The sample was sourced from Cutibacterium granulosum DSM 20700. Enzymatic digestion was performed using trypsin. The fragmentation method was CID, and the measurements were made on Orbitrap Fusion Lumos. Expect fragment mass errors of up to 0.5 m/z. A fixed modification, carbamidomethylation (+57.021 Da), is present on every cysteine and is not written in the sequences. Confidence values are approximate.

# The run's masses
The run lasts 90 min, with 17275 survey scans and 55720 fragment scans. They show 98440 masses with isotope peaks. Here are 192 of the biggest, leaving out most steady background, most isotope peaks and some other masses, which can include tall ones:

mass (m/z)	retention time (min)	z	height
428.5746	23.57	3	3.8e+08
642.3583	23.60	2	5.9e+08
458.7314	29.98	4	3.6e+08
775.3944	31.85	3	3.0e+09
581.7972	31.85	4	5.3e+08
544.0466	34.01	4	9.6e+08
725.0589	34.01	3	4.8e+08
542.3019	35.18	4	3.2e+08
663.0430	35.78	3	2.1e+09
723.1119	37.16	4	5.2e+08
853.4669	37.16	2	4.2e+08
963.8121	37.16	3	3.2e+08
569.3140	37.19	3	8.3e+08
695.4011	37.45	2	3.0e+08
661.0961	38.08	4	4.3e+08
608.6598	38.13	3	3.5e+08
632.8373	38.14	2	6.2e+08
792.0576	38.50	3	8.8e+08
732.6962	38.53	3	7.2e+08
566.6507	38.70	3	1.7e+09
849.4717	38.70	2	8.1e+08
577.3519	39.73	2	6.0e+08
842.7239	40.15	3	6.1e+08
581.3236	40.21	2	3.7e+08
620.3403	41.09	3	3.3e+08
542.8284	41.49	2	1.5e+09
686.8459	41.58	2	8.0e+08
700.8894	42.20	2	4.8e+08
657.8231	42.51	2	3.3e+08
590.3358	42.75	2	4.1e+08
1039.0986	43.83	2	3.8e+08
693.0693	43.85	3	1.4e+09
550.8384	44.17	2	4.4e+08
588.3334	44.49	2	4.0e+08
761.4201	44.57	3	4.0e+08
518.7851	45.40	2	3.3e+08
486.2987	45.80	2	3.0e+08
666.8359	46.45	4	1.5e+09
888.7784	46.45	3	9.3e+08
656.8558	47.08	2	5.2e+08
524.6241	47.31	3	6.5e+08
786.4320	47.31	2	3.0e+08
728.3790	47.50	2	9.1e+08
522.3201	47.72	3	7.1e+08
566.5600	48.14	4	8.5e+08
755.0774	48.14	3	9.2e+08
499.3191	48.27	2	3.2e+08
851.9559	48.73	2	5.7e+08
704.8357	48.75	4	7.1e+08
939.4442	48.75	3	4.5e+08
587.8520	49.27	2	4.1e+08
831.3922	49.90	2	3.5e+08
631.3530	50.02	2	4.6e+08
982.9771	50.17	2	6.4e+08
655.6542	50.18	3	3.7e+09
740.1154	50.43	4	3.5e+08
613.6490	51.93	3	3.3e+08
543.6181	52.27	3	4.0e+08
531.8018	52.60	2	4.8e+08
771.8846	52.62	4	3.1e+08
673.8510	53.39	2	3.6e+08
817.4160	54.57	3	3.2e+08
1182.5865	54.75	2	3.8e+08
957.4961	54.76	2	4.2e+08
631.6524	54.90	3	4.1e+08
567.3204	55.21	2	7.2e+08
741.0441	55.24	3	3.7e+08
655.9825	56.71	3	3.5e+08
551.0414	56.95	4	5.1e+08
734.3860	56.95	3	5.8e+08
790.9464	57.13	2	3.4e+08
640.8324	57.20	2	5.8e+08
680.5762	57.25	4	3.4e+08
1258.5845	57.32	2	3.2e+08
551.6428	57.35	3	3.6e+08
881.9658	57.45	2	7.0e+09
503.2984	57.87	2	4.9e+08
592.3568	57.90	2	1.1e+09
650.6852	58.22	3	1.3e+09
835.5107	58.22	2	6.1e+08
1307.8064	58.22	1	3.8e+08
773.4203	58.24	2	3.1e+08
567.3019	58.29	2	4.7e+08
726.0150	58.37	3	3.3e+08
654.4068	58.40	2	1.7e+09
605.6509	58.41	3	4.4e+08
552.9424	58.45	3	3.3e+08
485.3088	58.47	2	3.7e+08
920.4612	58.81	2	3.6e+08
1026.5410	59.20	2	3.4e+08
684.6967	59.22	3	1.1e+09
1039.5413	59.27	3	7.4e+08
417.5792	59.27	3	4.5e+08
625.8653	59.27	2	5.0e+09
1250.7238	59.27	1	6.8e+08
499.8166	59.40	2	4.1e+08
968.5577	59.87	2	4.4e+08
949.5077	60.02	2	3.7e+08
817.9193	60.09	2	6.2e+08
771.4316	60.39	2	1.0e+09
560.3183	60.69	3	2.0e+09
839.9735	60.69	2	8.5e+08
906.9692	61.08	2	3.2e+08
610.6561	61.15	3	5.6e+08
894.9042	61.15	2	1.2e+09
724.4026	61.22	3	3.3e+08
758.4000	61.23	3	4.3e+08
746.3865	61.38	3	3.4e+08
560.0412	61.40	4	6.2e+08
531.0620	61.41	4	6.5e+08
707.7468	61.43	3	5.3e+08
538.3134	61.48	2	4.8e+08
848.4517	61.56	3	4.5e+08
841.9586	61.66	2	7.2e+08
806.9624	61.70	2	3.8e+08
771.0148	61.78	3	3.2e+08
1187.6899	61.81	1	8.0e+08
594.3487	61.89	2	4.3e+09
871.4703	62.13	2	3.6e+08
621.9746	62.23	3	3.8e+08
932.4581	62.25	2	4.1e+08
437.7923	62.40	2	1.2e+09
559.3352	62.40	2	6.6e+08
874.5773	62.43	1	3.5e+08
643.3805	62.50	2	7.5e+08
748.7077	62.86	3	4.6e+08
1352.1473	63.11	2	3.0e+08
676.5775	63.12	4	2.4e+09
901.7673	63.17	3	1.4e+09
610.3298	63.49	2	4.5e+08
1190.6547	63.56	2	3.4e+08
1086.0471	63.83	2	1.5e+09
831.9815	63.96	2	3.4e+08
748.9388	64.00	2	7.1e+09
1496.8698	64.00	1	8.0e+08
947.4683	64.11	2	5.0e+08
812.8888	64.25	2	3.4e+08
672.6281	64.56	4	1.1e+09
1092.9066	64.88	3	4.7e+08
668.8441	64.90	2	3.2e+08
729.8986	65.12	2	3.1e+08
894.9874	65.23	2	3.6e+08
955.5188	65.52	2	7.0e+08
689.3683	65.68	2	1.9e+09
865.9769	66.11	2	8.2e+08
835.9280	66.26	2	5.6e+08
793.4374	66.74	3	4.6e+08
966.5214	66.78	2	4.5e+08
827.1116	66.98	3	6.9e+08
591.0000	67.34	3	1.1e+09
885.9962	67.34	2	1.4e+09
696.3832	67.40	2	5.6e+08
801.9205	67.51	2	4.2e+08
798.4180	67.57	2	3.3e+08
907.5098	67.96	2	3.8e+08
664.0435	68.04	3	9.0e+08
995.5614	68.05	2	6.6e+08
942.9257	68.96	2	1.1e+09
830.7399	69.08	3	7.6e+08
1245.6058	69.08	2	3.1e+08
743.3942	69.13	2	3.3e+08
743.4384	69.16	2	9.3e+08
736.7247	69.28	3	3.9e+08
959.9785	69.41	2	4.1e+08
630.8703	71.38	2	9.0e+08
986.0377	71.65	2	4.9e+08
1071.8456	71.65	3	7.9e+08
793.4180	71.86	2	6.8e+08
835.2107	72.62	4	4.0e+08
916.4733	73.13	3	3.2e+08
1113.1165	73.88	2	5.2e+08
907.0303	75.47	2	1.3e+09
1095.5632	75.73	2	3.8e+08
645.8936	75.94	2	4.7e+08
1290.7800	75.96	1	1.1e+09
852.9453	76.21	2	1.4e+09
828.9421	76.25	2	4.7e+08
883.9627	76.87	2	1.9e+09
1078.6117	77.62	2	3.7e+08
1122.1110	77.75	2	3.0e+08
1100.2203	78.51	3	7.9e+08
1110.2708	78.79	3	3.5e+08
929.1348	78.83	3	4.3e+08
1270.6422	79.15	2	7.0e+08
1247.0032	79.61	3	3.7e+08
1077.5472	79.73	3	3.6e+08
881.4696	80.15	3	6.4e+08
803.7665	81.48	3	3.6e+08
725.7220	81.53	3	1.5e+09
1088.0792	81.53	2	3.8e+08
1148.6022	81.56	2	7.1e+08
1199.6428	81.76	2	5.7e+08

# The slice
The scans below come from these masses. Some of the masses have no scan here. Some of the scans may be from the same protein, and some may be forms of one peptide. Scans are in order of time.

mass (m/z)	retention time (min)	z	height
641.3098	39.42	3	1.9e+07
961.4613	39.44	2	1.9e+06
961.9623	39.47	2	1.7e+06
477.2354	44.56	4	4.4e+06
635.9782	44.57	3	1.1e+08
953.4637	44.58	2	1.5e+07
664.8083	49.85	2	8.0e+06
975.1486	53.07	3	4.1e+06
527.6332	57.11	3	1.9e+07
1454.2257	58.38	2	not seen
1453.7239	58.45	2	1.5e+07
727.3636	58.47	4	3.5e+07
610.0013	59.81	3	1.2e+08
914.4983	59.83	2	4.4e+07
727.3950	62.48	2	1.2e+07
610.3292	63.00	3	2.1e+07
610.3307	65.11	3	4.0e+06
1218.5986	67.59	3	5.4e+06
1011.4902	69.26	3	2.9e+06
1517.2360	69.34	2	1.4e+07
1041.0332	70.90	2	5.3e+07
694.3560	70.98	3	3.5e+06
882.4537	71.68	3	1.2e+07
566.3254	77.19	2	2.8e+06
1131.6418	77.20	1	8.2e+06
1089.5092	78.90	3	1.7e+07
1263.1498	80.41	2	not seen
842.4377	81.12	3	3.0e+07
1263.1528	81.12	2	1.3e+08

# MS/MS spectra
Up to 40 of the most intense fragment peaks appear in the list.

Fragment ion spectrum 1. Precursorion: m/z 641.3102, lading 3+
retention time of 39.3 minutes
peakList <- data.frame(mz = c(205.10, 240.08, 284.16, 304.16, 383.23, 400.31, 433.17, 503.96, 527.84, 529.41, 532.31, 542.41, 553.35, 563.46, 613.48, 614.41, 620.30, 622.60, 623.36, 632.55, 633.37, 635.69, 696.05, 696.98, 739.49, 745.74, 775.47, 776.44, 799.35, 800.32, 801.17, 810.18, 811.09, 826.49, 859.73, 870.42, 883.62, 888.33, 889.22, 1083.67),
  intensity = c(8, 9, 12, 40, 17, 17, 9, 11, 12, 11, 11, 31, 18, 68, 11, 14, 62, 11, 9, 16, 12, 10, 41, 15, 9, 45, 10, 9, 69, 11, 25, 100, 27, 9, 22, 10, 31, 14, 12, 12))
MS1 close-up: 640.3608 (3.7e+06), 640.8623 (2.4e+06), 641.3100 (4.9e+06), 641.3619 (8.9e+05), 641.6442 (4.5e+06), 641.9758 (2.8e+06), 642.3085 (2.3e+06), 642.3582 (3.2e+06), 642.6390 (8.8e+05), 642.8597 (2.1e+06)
Assignment: M(ox)GVEVFSVSTDSHFVHK
Reliability: near certain, 99%
From: Alkyl hydroperoxide reductase C (H641_05585, U1FC53)
Interpreted peaks: 284.16 y2, 383.23 y3, 529.41 y9^2, 622.60 y11^2, 696.05 y12^2, 745.74 y13^2, 810.18 y14^2, 859.73 y15^2, 205.10 b2, 304.16 b3, 532.31 b5, 613.48 y11-18^2, 433.17 b4 or b8^2, 888.33 b16^2 or y16^2, 635.69 p-18^3

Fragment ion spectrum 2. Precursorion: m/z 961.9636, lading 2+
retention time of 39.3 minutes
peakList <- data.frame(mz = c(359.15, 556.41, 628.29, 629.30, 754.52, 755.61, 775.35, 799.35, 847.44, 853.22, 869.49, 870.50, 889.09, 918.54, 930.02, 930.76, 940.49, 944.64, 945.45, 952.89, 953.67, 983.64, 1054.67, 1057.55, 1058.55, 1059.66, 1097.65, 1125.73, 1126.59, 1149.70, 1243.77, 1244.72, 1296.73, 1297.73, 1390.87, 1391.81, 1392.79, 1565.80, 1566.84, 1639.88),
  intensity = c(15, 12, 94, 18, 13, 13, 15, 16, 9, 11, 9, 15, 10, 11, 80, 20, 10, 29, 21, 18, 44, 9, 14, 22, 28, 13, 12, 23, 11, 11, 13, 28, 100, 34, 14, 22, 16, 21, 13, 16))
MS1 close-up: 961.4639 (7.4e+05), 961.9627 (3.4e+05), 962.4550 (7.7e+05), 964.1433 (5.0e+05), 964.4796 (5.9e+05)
Assignment: M(ox)GVEVFSVSTDSHFVHK picked at isotope +1
Reliability: very likely, 90%
From: Alkyl hydroperoxide reductase C (H641_05585, U1FC53)
Interpreted peaks: 754.52 y6, 869.49 y7, 1057.55 y9, 1243.77 y11, 1390.87 y12, 1392.79 b13, 952.89 p-18^2

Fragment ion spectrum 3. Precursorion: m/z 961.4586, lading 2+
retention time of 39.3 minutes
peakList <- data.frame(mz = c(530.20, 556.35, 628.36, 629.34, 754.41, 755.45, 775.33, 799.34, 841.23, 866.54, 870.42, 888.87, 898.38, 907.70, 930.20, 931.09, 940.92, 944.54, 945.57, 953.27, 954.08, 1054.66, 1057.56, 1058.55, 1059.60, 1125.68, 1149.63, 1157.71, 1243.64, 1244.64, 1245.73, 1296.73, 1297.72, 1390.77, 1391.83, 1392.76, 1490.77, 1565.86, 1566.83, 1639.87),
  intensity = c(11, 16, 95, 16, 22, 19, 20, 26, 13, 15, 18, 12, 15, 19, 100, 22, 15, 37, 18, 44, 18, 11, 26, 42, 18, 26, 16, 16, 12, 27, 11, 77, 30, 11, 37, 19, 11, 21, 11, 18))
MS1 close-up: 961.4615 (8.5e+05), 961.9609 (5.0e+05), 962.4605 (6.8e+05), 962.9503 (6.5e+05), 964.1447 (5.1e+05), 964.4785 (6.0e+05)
Assignment: M(ox)GVEVFSVSTDSHFVHK
Reliability: very likely, 90%
From: Alkyl hydroperoxide reductase C (H641_05585, U1FC53)
Interpreted peaks: 530.20 y4, 754.41 y6, 1057.56 y9, 1243.64 y11, 1390.77 y12

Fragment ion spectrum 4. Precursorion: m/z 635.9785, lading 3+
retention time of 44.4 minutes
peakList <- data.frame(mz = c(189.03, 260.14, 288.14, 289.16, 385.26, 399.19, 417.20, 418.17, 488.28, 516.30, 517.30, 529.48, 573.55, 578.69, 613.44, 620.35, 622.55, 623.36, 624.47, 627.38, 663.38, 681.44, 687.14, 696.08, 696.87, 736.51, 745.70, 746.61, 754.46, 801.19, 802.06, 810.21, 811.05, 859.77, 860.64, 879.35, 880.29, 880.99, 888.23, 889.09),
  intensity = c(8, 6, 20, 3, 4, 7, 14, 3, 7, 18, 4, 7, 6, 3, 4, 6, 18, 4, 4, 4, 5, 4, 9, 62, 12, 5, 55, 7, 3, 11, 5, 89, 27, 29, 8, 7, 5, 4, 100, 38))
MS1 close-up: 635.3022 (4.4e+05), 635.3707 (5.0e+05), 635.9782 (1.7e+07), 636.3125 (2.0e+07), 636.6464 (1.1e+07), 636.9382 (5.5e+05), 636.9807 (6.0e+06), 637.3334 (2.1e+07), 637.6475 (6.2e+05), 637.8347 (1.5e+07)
Against scan 1, this peptide measures about 16.00 Da lighter. Shared peaks include that scan's y9^2, y11^2, y12^2, y13^2, y14^2 and y15^2. Moved by the same mass: scan 1's b2 to 189.03, b3 to 288.14, b5 to 516.30.
Assignment: MGVEVFSVSTDSHFVHK
Reliability: near certain, 99%
From: Alkyl hydroperoxide reductase C (H641_05585, U1FC53)
Interpreted peaks: 754.46 y6, 529.48 y9^2, 622.55 y11^2, 696.08 y12^2, 745.70 y13^2, 810.21 y14^2, 859.77 y15^2, 888.23 y16^2, 189.03 b2, 288.14 b3, 417.20 b4, 516.30 b5, 663.38 b6, 620.35 b12^2, 687.14 y12-18^2, 801.19 y14-18^2, 399.19 b4-18, 260.14 a3, 488.28 a5, 418.17 b4 iso1, 517.30 b5 iso1

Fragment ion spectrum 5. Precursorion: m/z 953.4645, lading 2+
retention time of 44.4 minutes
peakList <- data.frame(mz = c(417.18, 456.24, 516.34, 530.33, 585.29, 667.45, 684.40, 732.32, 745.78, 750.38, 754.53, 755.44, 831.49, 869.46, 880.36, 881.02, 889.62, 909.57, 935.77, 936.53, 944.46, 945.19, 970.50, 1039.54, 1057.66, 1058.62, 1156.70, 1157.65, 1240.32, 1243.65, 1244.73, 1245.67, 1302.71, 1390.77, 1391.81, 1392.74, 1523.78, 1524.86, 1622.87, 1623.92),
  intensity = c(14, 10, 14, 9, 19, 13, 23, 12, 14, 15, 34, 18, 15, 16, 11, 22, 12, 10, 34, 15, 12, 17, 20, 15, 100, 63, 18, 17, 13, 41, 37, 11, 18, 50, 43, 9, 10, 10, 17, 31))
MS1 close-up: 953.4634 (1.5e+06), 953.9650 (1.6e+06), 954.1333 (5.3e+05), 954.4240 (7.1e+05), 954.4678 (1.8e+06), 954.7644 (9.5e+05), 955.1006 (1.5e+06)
The same neutral mass as scan 4, at another charge and at about the same time. Recurring here: scan 4's b4, b5, y6 and y13^2.
Assignment: MGVEVFSVSTDSHFVHK
Reliability: near certain, 99%
From: Alkyl hydroperoxide reductase C (H641_05585, U1FC53)
Interpreted peaks: 530.33 y4, 667.45 y5, 754.53 y6, 869.46 y7, 970.50 y8, 1057.66 y9, 1156.70 y10, 1243.65 y11, 1390.77 y12, 745.78 y13^2, 417.18 b4, 516.34 b5, 750.38 b7, 1523.78 b14, 1622.87 b15, 1039.54 y9-18, 732.32 b7-18, 831.49 b8-18, 944.46 p-18^2, 755.44 y6 iso1, 1058.62 y9 iso1, 1244.73 y11 iso1, 1391.81 y12 iso1, 1524.86 b14 iso1

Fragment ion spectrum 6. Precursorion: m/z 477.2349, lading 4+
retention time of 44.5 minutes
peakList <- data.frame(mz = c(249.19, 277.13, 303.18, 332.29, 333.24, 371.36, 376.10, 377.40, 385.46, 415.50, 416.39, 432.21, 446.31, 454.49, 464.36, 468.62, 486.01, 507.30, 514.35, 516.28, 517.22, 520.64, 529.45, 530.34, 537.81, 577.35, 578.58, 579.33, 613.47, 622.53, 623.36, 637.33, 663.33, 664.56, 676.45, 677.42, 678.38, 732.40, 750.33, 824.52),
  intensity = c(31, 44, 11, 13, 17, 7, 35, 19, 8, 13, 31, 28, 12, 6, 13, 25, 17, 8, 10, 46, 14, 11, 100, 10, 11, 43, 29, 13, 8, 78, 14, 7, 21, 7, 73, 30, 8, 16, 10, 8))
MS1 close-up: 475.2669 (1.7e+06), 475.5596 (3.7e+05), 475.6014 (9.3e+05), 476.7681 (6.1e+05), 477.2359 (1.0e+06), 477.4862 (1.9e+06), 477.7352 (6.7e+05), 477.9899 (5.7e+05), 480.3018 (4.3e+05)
Same neutral mass as scan 4, in a different charge state and at about the same time. Recurring here: scan 4's b5, b6, y9^2 and y11^2.
Assignment: MGVEVFSVSTDSHFVHK
Reliability: very likely, 90%
From: Alkyl hydroperoxide reductase C (H641_05585, U1FC53)
Interpreted peaks: 486.01 y8^2, 529.45 y9^2, 622.53 y11^2, 415.50 y11^3, 464.36 y12^3, 516.28 b5, 663.33 b6, 750.33 b7, 468.62 b9^2, 613.47 y11-18^2, 732.40 b7-18, 416.39 b8-18^2, 517.22 b5 iso1

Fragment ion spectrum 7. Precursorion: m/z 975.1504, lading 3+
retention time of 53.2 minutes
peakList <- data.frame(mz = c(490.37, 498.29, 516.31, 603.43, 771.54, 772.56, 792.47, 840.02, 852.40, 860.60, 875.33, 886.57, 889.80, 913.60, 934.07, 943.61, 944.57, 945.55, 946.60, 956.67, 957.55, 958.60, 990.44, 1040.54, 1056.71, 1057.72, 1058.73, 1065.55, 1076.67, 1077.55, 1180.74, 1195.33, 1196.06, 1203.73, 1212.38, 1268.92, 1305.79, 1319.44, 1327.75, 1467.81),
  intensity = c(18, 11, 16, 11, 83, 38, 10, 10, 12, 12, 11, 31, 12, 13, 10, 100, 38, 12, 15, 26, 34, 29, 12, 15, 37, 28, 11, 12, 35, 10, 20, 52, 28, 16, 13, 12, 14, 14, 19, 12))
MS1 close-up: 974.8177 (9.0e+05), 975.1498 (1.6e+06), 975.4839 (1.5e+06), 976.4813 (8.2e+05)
Assignment: AWHDTSKDVSTVQYTM(ox)IGDPALTLTR picked at isotope +1
Reliability: very likely, 90%
From: Alkyl hydroperoxide reductase C (H641_05585, U1FC53)
Interpreted peaks: 490.37 y4, 603.43 y5, 771.54 y7, 886.57 y8, 943.61 y9, 1056.71 y10, 1203.73 y11, 1467.81 y13, 1040.54 b9, 1327.75 b12, 860.60 b15^2, 934.07 b16^2, 990.44 b17^2, 1076.67 b19^2, 772.56 y7 iso1, 944.57 y9 iso1, 1057.72 y10 iso1

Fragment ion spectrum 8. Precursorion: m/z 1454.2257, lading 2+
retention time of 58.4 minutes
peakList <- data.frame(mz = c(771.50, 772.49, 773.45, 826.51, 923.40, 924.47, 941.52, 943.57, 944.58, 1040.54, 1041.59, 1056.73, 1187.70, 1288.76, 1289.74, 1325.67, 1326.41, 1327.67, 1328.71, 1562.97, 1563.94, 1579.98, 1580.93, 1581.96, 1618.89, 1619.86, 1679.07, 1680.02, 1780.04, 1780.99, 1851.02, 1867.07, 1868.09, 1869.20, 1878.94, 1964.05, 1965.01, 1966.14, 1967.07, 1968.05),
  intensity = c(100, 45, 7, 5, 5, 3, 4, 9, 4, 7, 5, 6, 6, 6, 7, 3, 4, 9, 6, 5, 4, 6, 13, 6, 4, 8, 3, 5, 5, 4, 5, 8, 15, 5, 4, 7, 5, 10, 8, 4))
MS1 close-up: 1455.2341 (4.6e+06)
Assignment: AWHDTSKDVSTVQYTMIGDPALTLTR picked at isotope +1
Reliability: likely, 75%
Other candidates: AWHDTSKDVSTVQ(deam)YTMIGDPALTLTR - long shot, 15%
From: Alkyl hydroperoxide reductase C (H641_05585, U1FC53)
Interpreted peaks (best match): 771.50 y7, 943.57 y9, 1056.73 y10, 1187.70 y11, 1288.76 y12, 1579.98 y14, 1679.07 y15, 1780.04 y16, 1867.07 y17, 1966.14 y18, 826.51 b7, 941.52 b8, 1040.54 b9, 1327.67 b12, 1618.89 b14, 1851.02 b16, 1964.05 b17, 1562.97 y14-17, 923.40 b8-18, 772.49 y7 iso1, 944.58 y9 iso1, 1041.59 b9 iso1, 1328.71 b12 iso1, 1563.94 y14-17 iso1, 1780.99 y16 iso1, 1965.01 b17 iso1, 1967.07 y18 iso1

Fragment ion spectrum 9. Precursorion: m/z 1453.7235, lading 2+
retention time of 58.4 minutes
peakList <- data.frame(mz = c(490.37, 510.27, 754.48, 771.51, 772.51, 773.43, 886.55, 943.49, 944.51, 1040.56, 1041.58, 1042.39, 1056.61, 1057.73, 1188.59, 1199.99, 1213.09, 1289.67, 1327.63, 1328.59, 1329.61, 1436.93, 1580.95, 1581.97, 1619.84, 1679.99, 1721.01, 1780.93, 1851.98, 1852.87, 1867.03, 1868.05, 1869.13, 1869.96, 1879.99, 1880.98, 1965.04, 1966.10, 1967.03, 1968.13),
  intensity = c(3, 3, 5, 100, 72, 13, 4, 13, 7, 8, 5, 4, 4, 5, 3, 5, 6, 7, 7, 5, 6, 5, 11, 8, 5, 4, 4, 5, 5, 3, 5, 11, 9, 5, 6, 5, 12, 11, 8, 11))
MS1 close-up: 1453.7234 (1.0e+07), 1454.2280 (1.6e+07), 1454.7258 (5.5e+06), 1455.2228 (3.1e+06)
Assignment: AWHDTSKDVSTVQYTMIGDPALTLTR
Reliability: very likely, 90%
From: Alkyl hydroperoxide reductase C (H641_05585, U1FC53)
Interpreted peaks: 490.37 y4, 771.51 y7, 886.55 y8, 943.49 y9, 1056.61 y10, 1867.03 y17, 1966.10 y18, 510.27 b4, 1040.56 b9, 1327.63 b12, 754.48 y7-17, 944.51 y9 iso1, 1041.58 b9 iso1, 1328.59 b12 iso1, 1967.03 y18 iso1

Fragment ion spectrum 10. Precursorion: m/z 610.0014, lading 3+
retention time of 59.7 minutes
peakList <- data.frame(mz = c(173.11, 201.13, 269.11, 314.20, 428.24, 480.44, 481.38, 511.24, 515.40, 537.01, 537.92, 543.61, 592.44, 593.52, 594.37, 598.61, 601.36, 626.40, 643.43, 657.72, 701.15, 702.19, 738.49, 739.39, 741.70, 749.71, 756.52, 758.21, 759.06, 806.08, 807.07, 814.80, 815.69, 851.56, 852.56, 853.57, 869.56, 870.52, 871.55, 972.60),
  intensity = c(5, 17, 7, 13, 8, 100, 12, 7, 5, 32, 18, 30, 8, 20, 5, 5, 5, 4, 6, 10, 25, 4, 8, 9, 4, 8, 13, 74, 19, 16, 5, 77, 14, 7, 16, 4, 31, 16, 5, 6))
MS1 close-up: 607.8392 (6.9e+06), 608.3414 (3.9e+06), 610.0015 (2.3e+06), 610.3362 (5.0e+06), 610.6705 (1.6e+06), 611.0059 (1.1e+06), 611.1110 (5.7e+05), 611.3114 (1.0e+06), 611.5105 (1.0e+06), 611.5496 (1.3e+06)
Assignment: SLINSQILPFHANAFR
Reliability: near certain, 99%
From: Alkyl hydroperoxide reductase C (H641_05585, U1FC53)
Interpreted peaks: 480.44 y8^2, 537.01 y9^2, 593.52 y10^2, 657.72 y11^2, 701.15 y12^2, 758.21 y13^2, 814.80 y14^2, 543.61 y14^3, 201.13 b2, 314.20 b3, 428.24 b4, 515.40 b5, 643.43 b6, 756.52 b7, 869.56 b8, 738.49 b7-18, 739.39 b7-17, 851.56 b8-18, 173.11 a2, 870.52 b8 iso1

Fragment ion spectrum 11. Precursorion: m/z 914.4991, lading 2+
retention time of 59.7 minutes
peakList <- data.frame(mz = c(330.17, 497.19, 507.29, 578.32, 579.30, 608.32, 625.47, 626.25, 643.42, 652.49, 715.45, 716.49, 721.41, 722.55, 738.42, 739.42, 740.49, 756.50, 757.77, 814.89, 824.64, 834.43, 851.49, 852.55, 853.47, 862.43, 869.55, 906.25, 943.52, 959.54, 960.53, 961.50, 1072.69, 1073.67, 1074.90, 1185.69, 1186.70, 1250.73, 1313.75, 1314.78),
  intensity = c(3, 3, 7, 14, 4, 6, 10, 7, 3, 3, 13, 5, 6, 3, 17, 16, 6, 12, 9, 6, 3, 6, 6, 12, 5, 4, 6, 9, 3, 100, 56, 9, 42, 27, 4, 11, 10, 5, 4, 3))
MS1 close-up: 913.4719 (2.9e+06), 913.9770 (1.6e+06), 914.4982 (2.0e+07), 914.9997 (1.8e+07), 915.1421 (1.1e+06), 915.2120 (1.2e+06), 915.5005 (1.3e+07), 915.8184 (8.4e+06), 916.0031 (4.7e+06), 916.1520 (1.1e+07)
Same neutral mass as scan 10, at another charge and at about the same time. Recurring here: scan 10's b6, b7, b8 and y13^2.
Assignment: SLINSQILPFHANAFR
Reliability: near certain, 99%
From: Alkyl hydroperoxide reductase C (H641_05585, U1FC53)
Interpreted peaks: 507.29 y4, 578.32 y5, 715.45 y6, 862.43 y7, 959.54 y8, 1072.69 y9, 1185.69 y10, 1313.75 y11, 757.77 y13^2, 643.42 b6, 756.50 b7, 869.55 b8, 1250.73 b11, 497.19 b5-18, 625.47 b6-18, 738.42 b7-18, 851.49 b8-18, 852.55 b8-17, 579.30 y5 iso1, 716.49 y6 iso1, 853.47 b8-17 iso1, 960.53 y8 iso1, 1073.67 y9 iso1, 1314.78 y11 iso1

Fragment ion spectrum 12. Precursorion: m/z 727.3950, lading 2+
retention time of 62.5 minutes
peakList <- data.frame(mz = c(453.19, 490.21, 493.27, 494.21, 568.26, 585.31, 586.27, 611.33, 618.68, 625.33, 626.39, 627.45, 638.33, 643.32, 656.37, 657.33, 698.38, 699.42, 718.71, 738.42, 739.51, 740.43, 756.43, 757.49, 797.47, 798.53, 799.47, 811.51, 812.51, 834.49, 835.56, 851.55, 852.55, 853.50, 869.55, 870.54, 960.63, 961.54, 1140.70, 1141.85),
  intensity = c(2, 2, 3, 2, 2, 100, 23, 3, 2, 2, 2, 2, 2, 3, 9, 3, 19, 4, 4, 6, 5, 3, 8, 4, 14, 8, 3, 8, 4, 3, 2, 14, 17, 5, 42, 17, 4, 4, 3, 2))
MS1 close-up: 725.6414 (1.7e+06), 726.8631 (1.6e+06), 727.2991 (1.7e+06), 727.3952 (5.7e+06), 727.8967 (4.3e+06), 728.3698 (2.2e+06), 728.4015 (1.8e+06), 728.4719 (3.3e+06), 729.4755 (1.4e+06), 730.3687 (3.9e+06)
Against scan 10, this peptide measures about 374.21 Da lighter. The peaks in common include that scan's b6, b7 and b8.
Assignment: SLINSQILPFHAN
Reliability: very likely, 90%
From: Alkyl hydroperoxide reductase C (H641_05585, U1FC53)
Interpreted peaks: 585.31 y5, 698.38 y6, 811.51 y7, 1140.70 y10, 643.32 b6, 756.43 b7, 869.55 b8, 568.26 y5-17, 625.33 b6-18, 738.42 b7-18, 851.55 b8-18, 852.55 b8-17, 586.27 y5 iso1, 699.42 y6 iso1, 757.49 b7 iso1, 812.51 y7 iso1, 853.50 b8-17 iso1, 870.54 b8 iso1, 1141.85 y10 iso1

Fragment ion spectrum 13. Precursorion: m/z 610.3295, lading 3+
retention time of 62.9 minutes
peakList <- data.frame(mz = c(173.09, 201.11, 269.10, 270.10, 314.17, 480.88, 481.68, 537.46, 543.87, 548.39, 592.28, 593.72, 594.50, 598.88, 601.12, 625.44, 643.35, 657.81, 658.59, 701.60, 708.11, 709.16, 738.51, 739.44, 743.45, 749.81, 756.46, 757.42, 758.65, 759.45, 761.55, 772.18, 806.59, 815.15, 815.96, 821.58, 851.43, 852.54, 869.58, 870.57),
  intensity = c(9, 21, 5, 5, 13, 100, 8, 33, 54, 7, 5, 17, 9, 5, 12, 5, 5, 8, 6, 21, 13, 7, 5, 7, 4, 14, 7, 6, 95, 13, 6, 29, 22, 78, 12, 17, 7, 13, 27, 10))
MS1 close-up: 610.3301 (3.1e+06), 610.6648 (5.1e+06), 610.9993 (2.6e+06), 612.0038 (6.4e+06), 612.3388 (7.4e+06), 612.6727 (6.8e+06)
Compared with scan 11, this peptide measures about 0.98 Da heavier. Shared peaks include that scan's b6, b7 and b8.
Assignment: SLINSQILPFHAN(deam)AFR
Reliability: very likely, 85%
From: Alkyl hydroperoxide reductase C (H641_05585, U1FC53)
Interpreted peaks: 480.88 y8^2, 537.46 y9^2, 593.72 y10^2, 657.81 y11^2, 701.60 y12^2, 758.65 y13^2, 815.15 y14^2, 543.87 y14^3, 201.11 b2, 314.17 b3, 643.35 b6, 756.46 b7, 869.58 b8, 625.44 b6-18, 738.51 b7-18, 739.44 b7-17, 851.43 b8-18, 548.39 b10-18^2, 173.09 a2, 870.57 b8 iso1

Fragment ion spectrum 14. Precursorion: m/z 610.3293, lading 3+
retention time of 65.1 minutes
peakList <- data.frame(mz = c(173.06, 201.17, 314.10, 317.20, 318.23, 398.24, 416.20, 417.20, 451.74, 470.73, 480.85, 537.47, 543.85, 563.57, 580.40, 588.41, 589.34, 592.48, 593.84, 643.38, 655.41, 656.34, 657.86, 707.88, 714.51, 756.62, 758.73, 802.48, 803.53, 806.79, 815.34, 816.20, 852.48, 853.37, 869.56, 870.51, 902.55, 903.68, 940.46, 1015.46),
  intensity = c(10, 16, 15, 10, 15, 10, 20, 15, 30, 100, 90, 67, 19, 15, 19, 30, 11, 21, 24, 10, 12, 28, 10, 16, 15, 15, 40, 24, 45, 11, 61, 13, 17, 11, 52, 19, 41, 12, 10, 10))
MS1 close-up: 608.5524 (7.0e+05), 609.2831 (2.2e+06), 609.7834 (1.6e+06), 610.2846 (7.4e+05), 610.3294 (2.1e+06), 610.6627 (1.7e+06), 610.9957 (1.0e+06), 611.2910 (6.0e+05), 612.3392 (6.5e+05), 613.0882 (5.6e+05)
Same precursor as scan 13, but 2 min later. Shared peaks include scan 13's b8, y8^2, y9^2, y10^2, y11^2, y13^2, y14^2 and y14^3.
Assignment: SLINSQILPFHAN(deam)AFR
Reliability: likely, 80%
From: Alkyl hydroperoxide reductase C (H641_05585, U1FC53), if the peptide is right
Interpreted peaks: 480.85 y8^2, 537.47 y9^2, 593.84 y10^2, 657.86 y11^2, 758.73 y13^2, 815.34 y14^2, 543.85 y14^3, 201.17 b2, 314.10 b3, 643.38 b6, 756.62 b7, 869.56 b8, 173.06 a2, 870.51 b8 iso1

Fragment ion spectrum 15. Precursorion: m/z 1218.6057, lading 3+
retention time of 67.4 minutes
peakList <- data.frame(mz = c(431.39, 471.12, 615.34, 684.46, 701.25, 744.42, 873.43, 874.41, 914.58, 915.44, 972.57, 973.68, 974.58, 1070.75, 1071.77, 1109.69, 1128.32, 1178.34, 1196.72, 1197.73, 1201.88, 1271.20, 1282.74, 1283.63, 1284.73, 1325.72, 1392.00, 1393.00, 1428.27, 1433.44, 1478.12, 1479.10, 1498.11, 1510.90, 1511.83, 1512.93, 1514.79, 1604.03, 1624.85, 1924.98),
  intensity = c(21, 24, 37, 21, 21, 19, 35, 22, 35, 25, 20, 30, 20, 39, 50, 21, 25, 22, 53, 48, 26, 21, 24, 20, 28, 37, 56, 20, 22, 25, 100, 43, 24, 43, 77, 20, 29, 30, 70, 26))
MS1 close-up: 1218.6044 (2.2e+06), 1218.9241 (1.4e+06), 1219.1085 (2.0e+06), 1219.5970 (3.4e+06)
Assignment: DVSTVQYTMIGDPALTLTRNFDVERVDAGQADR
Reliability: toss-up, 45%
From: Alkyl hydroperoxide reductase C (H641_05585, U1FC53), if the peptide is right
Interpreted peaks: 471.12 y4-18, 972.57 y17-18^2, 1282.74 a12

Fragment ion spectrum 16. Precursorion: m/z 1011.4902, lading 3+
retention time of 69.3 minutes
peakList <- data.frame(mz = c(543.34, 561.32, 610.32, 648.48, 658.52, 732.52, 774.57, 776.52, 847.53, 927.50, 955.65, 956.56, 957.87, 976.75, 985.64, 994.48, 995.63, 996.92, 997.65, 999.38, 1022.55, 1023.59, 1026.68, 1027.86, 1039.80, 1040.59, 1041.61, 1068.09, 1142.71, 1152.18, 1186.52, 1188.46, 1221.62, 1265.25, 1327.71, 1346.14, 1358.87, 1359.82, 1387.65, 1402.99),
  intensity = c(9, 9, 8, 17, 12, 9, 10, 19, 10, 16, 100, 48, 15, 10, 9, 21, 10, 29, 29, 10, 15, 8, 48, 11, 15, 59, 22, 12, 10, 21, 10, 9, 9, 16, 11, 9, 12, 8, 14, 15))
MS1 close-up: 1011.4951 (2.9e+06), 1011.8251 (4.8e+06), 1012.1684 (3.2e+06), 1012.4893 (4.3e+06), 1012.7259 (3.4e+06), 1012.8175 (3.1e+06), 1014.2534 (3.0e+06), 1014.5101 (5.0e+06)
Assignment: NNPGQVCPAHWDEGDDTLAPSIDLIGKI
Reliability: very likely, 90%
From: Alkyl hydroperoxide reductase C (H641_05585, U1FC53)
Interpreted peaks: 543.34 y5, 658.52 y6, 955.65 y9, 1026.68 y10, 1402.99 y26^2, 610.32 b6, 1188.46 b22^2, 1358.87 b25^2, 1039.80 b19^2 or y19-17^2, 956.56 y9 iso1, 1027.86 y10 iso1

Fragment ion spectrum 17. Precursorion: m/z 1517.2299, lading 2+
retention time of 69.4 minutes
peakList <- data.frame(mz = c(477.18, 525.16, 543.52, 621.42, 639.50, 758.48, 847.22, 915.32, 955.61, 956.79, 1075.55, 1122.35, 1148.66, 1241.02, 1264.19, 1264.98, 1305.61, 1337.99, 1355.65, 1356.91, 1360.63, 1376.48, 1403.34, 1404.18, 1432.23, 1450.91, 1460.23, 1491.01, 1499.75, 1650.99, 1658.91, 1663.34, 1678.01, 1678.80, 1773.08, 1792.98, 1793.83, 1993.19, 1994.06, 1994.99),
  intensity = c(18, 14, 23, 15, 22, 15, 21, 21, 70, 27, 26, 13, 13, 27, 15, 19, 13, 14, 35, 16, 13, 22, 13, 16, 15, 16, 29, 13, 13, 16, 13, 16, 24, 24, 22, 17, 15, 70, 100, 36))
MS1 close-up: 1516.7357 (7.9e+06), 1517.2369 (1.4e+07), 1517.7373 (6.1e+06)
Assignment: NNPGQVCPAHWDEGDDTLAPSIDLIGKI picked at isotope +1
Reliability: very likely, 90%
From: Alkyl hydroperoxide reductase C (H641_05585, U1FC53)
Interpreted peaks: 543.52 y5, 955.61 y9, 1241.02 y12, 1355.65 y13, 1075.55 b10, 1376.48 b12, 1678.01 b15, 1792.98 b16, 1337.99 y13-18, 1450.91 y27-18^2, 956.79 y9 iso1, 1793.83 b16 iso1

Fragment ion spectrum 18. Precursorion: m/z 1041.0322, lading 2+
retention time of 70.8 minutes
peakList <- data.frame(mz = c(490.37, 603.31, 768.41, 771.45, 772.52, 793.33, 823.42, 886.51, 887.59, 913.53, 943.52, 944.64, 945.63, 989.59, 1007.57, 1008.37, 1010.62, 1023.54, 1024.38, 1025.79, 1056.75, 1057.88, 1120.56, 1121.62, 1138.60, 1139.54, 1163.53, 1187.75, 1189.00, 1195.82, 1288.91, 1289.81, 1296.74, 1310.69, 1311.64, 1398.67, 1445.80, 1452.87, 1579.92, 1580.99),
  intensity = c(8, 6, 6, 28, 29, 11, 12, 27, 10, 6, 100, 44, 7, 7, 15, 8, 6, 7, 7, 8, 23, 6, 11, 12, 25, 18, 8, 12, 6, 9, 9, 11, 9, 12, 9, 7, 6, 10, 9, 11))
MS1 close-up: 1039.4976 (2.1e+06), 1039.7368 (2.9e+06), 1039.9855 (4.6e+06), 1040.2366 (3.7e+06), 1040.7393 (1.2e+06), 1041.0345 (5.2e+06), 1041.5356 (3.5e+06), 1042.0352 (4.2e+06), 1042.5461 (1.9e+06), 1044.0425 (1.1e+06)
Compared with scan 9, the neutral mass is about 825.38 Da lighter. Recurring here: scan 9's y4, y7, y8, y9 and y10.
Assignment: DVSTVQYTMIGDPALTLTR
Reliability: near certain, 99%
From: Alkyl hydroperoxide reductase C (H641_05585, U1FC53)
Interpreted peaks: 490.37 y4, 603.31 y5, 771.45 y7, 886.51 y8, 943.52 y9, 1056.75 y10, 1187.75 y11, 1288.91 y12, 1579.92 y14, 793.33 b7, 1025.79 b9, 1138.60 b10, 1195.82 b11, 1310.69 b12, 1007.57 b9-18, 1120.56 b10-18, 1121.62 b10-17, 887.59 y8 iso1, 944.64 y9 iso1, 1057.88 y10 iso1, 1139.54 b10 iso1, 1311.64 b12 iso1, 1580.99 y14 iso1

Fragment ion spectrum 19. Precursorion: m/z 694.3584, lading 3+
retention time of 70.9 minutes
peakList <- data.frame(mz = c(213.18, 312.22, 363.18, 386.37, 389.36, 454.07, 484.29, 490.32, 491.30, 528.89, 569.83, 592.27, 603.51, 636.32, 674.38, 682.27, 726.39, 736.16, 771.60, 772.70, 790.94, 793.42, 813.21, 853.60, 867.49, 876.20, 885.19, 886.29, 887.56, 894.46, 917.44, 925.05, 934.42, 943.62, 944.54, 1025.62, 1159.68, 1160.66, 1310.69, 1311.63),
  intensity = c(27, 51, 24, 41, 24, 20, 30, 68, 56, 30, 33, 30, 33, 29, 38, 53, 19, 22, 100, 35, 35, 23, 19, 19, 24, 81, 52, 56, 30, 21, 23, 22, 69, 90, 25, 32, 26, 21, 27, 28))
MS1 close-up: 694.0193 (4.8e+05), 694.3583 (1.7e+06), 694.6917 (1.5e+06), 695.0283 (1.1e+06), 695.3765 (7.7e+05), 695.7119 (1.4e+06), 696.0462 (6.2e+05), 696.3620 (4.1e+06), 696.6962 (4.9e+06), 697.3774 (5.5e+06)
The same neutral mass as scan 18, at another charge and at about the same time. Shared peaks include scan 18's b7, b9, b12, y4, y5, y7 and y9.
Assignment: DVSTVQYTMIGDPALTLTR
Reliability: near certain, 99%
From: Alkyl hydroperoxide reductase C (H641_05585, U1FC53)
Interpreted peaks: 389.36 y3, 490.32 y4, 603.51 y5, 674.38 y6, 771.60 y7, 386.37 y7^2, 943.62 y9, 528.89 y10^2, 726.39 y13^2, 934.42 y17^2, 793.42 b7, 894.46 b8, 1025.62 b9, 569.83 b10^2, 1310.69 b12, 925.05 y17-18^2, 484.29 b5-18, 772.70 y7 iso1, 944.54 y9 iso1, 1311.63 b12 iso1

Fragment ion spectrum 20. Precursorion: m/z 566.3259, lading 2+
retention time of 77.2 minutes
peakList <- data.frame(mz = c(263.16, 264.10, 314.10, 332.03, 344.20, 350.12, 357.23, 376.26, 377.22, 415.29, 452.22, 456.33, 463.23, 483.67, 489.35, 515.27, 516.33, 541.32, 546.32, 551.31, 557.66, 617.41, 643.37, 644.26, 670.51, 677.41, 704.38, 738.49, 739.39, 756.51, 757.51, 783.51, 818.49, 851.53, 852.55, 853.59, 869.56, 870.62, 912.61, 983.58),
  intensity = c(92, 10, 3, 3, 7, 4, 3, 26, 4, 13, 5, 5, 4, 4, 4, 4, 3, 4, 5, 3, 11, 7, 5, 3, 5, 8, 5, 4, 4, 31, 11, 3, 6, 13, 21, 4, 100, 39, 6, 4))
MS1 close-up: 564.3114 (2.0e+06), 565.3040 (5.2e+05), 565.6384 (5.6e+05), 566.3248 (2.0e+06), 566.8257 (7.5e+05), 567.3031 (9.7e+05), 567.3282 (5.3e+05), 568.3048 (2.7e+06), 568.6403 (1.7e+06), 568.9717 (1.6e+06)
Against scan 12, this peptide measures about 322.14 Da lighter. Shared peaks include scan 12's b6, b7 and b8. Moved by the same mass: that scan's y5 to 263.16 (y2 here), y6 to 376.26 (y3 here), y7 to 489.35 (y4 here), y10 to 818.49 (y7 here).
Assignment: SLINSQILPF
Reliability: near certain, 99%
From: Alkyl hydroperoxide reductase C (H641_05585, U1FC53)
Interpreted peaks: 263.16 y2, 376.26 y3, 489.35 y4, 617.41 y5, 704.38 y6, 818.49 y7, 314.10 b3, 515.27 b5, 643.37 b6, 756.51 b7, 869.56 b8, 738.49 b7-18, 851.53 b8-18, 852.55 b8-17, 557.66 p-18^2, 377.22 y3 iso1, 757.51 b7 iso1, 853.59 b8-17 iso1, 870.62 b8 iso1

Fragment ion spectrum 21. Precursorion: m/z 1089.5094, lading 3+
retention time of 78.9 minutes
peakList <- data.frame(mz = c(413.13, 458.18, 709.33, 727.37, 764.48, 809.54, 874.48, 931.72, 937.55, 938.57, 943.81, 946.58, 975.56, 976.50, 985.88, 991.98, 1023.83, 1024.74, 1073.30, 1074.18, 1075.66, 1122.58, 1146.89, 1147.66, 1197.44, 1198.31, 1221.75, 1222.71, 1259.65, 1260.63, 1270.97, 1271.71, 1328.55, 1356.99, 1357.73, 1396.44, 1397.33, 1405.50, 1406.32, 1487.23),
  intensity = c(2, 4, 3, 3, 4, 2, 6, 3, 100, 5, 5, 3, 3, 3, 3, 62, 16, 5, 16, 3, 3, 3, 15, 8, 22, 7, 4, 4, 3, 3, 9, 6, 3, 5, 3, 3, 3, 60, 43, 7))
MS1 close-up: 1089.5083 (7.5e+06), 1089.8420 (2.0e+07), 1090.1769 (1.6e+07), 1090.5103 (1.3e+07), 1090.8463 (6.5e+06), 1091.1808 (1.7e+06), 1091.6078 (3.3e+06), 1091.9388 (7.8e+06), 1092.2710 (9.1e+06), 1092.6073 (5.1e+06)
Assignment: FFYPGDFTFVCPTELADLAEHYEELQK
Reliability: near certain, 99%
From: Alkyl hydroperoxide reductase C (H641_05585, U1FC53)
Interpreted peaks: 809.54 y6, 946.58 y7, 1075.66 y8, 1259.65 y10, 943.81 y16^2, 1023.83 y17^2, 1073.30 y18^2, 1146.89 y19^2, 1197.44 y20^2, 1270.97 y21^2, 1356.99 y23^2, 1405.50 y24^2, 937.55 y24^3, 458.18 b3, 727.37 b6, 874.48 b7, 975.56 b8, 1122.58 b9, 1221.75 b10, 1357.73 y11-17, 709.33 b6-18, 1222.71 b10 iso1, 1260.63 y10 iso1

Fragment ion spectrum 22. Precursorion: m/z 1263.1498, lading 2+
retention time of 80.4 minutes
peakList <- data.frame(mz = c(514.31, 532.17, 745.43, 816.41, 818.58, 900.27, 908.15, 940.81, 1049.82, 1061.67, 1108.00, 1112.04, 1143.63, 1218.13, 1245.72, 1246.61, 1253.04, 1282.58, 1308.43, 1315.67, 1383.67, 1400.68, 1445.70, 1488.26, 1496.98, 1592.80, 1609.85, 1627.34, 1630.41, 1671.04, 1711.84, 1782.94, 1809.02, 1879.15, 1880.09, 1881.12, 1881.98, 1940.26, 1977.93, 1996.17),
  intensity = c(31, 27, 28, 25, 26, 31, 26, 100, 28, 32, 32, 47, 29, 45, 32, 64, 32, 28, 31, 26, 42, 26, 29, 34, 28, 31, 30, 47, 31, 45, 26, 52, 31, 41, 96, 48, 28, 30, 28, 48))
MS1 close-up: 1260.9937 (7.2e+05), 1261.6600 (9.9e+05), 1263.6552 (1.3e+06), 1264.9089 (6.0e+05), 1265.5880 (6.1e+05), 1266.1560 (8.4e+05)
Assignment: ATFLVDPDGIIQFYELTAEGIGR
Reliability: very likely, 90%
From: Alkyl hydroperoxide reductase C (H641_05585, U1FC53)
Interpreted peaks: 816.41 y8, 1383.67 y12, 1496.98 y13, 1609.85 y14, 1879.15 y17, 532.17 b5, 514.31 b5-18, 1400.68 b13-17, 1977.93 b18-17

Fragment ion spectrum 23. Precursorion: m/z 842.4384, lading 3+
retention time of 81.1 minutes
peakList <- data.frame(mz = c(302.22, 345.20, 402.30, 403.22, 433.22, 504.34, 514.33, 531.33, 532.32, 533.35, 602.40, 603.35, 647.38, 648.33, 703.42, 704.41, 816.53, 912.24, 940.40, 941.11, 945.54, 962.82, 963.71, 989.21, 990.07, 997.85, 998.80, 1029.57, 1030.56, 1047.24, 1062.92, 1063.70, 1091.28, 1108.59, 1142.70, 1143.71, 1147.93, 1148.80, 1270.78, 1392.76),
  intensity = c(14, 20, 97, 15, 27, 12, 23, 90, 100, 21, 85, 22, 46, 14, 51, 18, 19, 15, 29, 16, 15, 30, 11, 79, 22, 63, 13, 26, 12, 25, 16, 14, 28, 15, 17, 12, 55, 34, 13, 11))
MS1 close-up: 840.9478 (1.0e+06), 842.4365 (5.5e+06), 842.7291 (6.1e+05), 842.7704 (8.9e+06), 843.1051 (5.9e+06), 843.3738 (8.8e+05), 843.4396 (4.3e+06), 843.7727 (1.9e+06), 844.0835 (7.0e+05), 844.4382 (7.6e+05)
Assignment: ATFLVDPDGIIQFYELTAEGIGR
Reliability: near certain, 99%
From: Alkyl hydroperoxide reductase C (H641_05585, U1FC53)
Interpreted peaks: 345.20 y3, 402.30 y4, 531.33 y5, 602.40 y6, 703.42 y7, 816.53 y8, 945.54 y9, 1108.59 y10, 940.40 y17^2, 1047.24 y19^2, 433.22 b4, 532.32 b5, 647.38 b6, 1029.57 b10, 1142.70 b11, 1270.78 b12, 912.24 b16^2, 962.82 b17^2, 1062.92 b19^2, 1091.28 b20^2, 1147.93 b21^2, 302.22 b3-18, 989.21 b18-18^2, 504.34 a5, 514.33 b5-18 or y5-17, 997.85 y18^2 or b18^2, 403.22 y4 iso1, 533.35 b5 iso1, 603.35 y6 iso1, 648.33 b6 iso1, 704.41 y7 iso1, 1030.56 b10 iso1, 1143.71 b11 iso1

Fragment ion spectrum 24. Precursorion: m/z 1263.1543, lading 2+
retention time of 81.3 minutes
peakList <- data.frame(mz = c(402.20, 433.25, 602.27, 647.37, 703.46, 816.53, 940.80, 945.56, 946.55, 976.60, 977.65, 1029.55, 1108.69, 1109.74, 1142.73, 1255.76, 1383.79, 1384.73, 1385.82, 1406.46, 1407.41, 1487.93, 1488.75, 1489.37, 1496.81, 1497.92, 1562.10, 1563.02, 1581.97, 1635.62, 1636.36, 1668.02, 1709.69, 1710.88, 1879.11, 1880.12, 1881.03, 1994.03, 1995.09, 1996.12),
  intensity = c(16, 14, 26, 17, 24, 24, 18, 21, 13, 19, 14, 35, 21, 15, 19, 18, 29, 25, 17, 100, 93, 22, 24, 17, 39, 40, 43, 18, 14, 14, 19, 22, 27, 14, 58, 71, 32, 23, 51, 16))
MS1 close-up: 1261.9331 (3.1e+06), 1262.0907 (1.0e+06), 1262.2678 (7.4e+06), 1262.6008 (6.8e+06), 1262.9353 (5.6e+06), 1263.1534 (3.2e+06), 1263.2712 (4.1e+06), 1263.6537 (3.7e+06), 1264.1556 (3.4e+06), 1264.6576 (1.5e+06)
Same neutral mass as scan 23, in a different charge state and at about the same time. The peaks in common include that scan's b10, b11, y4, y6, y7, y8, y9 and y10.
Assignment: ATFLVDPDGIIQFYELTAEGIGR
Reliability: near certain, 99%
From: Alkyl hydroperoxide reductase C (H641_05585, U1FC53)
Interpreted peaks: 402.20 y4, 602.27 y6, 703.46 y7, 816.53 y8, 945.56 y9, 1108.69 y10, 1255.76 y11, 1383.79 y12, 1496.81 y13, 1879.11 y17, 1994.03 y18, 433.25 b4, 647.37 b6, 1029.55 b10, 1142.73 b11, 1995.09 b18, 946.55 y9 iso1, 1109.74 y10 iso1, 1384.73 y12 iso1, 1497.92 y13 iso1, 1880.12 y17 iso1, 1996.12 b18 iso1

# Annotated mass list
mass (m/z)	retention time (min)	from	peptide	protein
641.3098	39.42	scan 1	M(ox)GVEVFSVSTDSHFVHK	Alkyl hydroperoxide reductase C (U1FC53)
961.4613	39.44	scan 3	M(ox)GVEVFSVSTDSHFVHK	Alkyl hydroperoxide reductase C (U1FC53)
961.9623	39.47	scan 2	M(ox)GVEVFSVSTDSHFVHK picked at isotope +1	Alkyl hydroperoxide reductase C (U1FC53)
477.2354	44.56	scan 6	MGVEVFSVSTDSHFVHK	Alkyl hydroperoxide reductase C (U1FC53)
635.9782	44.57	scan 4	MGVEVFSVSTDSHFVHK	Alkyl hydroperoxide reductase C (U1FC53)
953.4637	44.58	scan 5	MGVEVFSVSTDSHFVHK	Alkyl hydroperoxide reductase C (U1FC53)
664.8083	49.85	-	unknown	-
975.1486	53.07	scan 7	AWHDTSKDVSTVQYTM(ox)IGDPALTLTR picked at isotope +1	Alkyl hydroperoxide reductase C (U1FC53)
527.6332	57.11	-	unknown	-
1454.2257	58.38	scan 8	AWHDTSKDVSTVQYTMIGDPALTLTR picked at isotope +1 (uncertain)	Alkyl hydroperoxide reductase C (U1FC53)
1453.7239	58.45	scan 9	AWHDTSKDVSTVQYTMIGDPALTLTR	Alkyl hydroperoxide reductase C (U1FC53)
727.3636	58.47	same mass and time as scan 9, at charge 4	AWHDTSKDVSTVQYTMIGDPALTLTR	Alkyl hydroperoxide reductase C (U1FC53)
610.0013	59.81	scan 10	SLINSQILPFHANAFR	Alkyl hydroperoxide reductase C (U1FC53)
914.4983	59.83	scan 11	SLINSQILPFHANAFR	Alkyl hydroperoxide reductase C (U1FC53)
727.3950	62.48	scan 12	SLINSQILPFHAN	Alkyl hydroperoxide reductase C (U1FC53)
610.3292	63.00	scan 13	SLINSQILPFHAN(deam)AFR	Alkyl hydroperoxide reductase C (U1FC53)
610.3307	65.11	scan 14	SLINSQILPFHAN(deam)AFR (uncertain)	Alkyl hydroperoxide reductase C (U1FC53), if the peptide is right
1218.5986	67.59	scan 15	DVSTVQYTMIGDPALTLTRNFDVERVDAGQADR (only a guess)	Alkyl hydroperoxide reductase C (U1FC53), if the peptide is right
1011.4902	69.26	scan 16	NNPGQVCPAHWDEGDDTLAPSIDLIGKI	Alkyl hydroperoxide reductase C (U1FC53)
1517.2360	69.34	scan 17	NNPGQVCPAHWDEGDDTLAPSIDLIGKI picked at isotope +1	Alkyl hydroperoxide reductase C (U1FC53)
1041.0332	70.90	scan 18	DVSTVQYTMIGDPALTLTR	Alkyl hydroperoxide reductase C (U1FC53)
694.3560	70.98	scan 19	DVSTVQYTMIGDPALTLTR	Alkyl hydroperoxide reductase C (U1FC53)
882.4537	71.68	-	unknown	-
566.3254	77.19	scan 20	SLINSQILPF	Alkyl hydroperoxide reductase C (U1FC53)
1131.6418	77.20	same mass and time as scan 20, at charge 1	SLINSQILPF	Alkyl hydroperoxide reductase C (U1FC53)
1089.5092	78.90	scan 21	FFYPGDFTFVCPTELADLAEHYEELQK	Alkyl hydroperoxide reductase C (U1FC53)
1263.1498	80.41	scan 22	ATFLVDPDGIIQFYELTAEGIGR	Alkyl hydroperoxide reductase C (U1FC53)
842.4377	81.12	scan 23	ATFLVDPDGIIQFYELTAEGIGR	Alkyl hydroperoxide reductase C (U1FC53)
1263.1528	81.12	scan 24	ATFLVDPDGIIQFYELTAEGIGR	Alkyl hydroperoxide reductase C (U1FC53)

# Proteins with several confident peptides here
- Scans 1, 2, 3, 4, 5, 6, 7, 8, 9, 10, 11, 12, 13, 16, 17, 18, 19, 20, 21, 22, 23 and 24: 9 peptides of Alkyl hydroperoxide reductase C (H641_05585, U1FC53). These scans cover residues 2-17, 37-106, 121-143 and 160-187 of its 187 residues. Scans 14 and 15 may belong here too.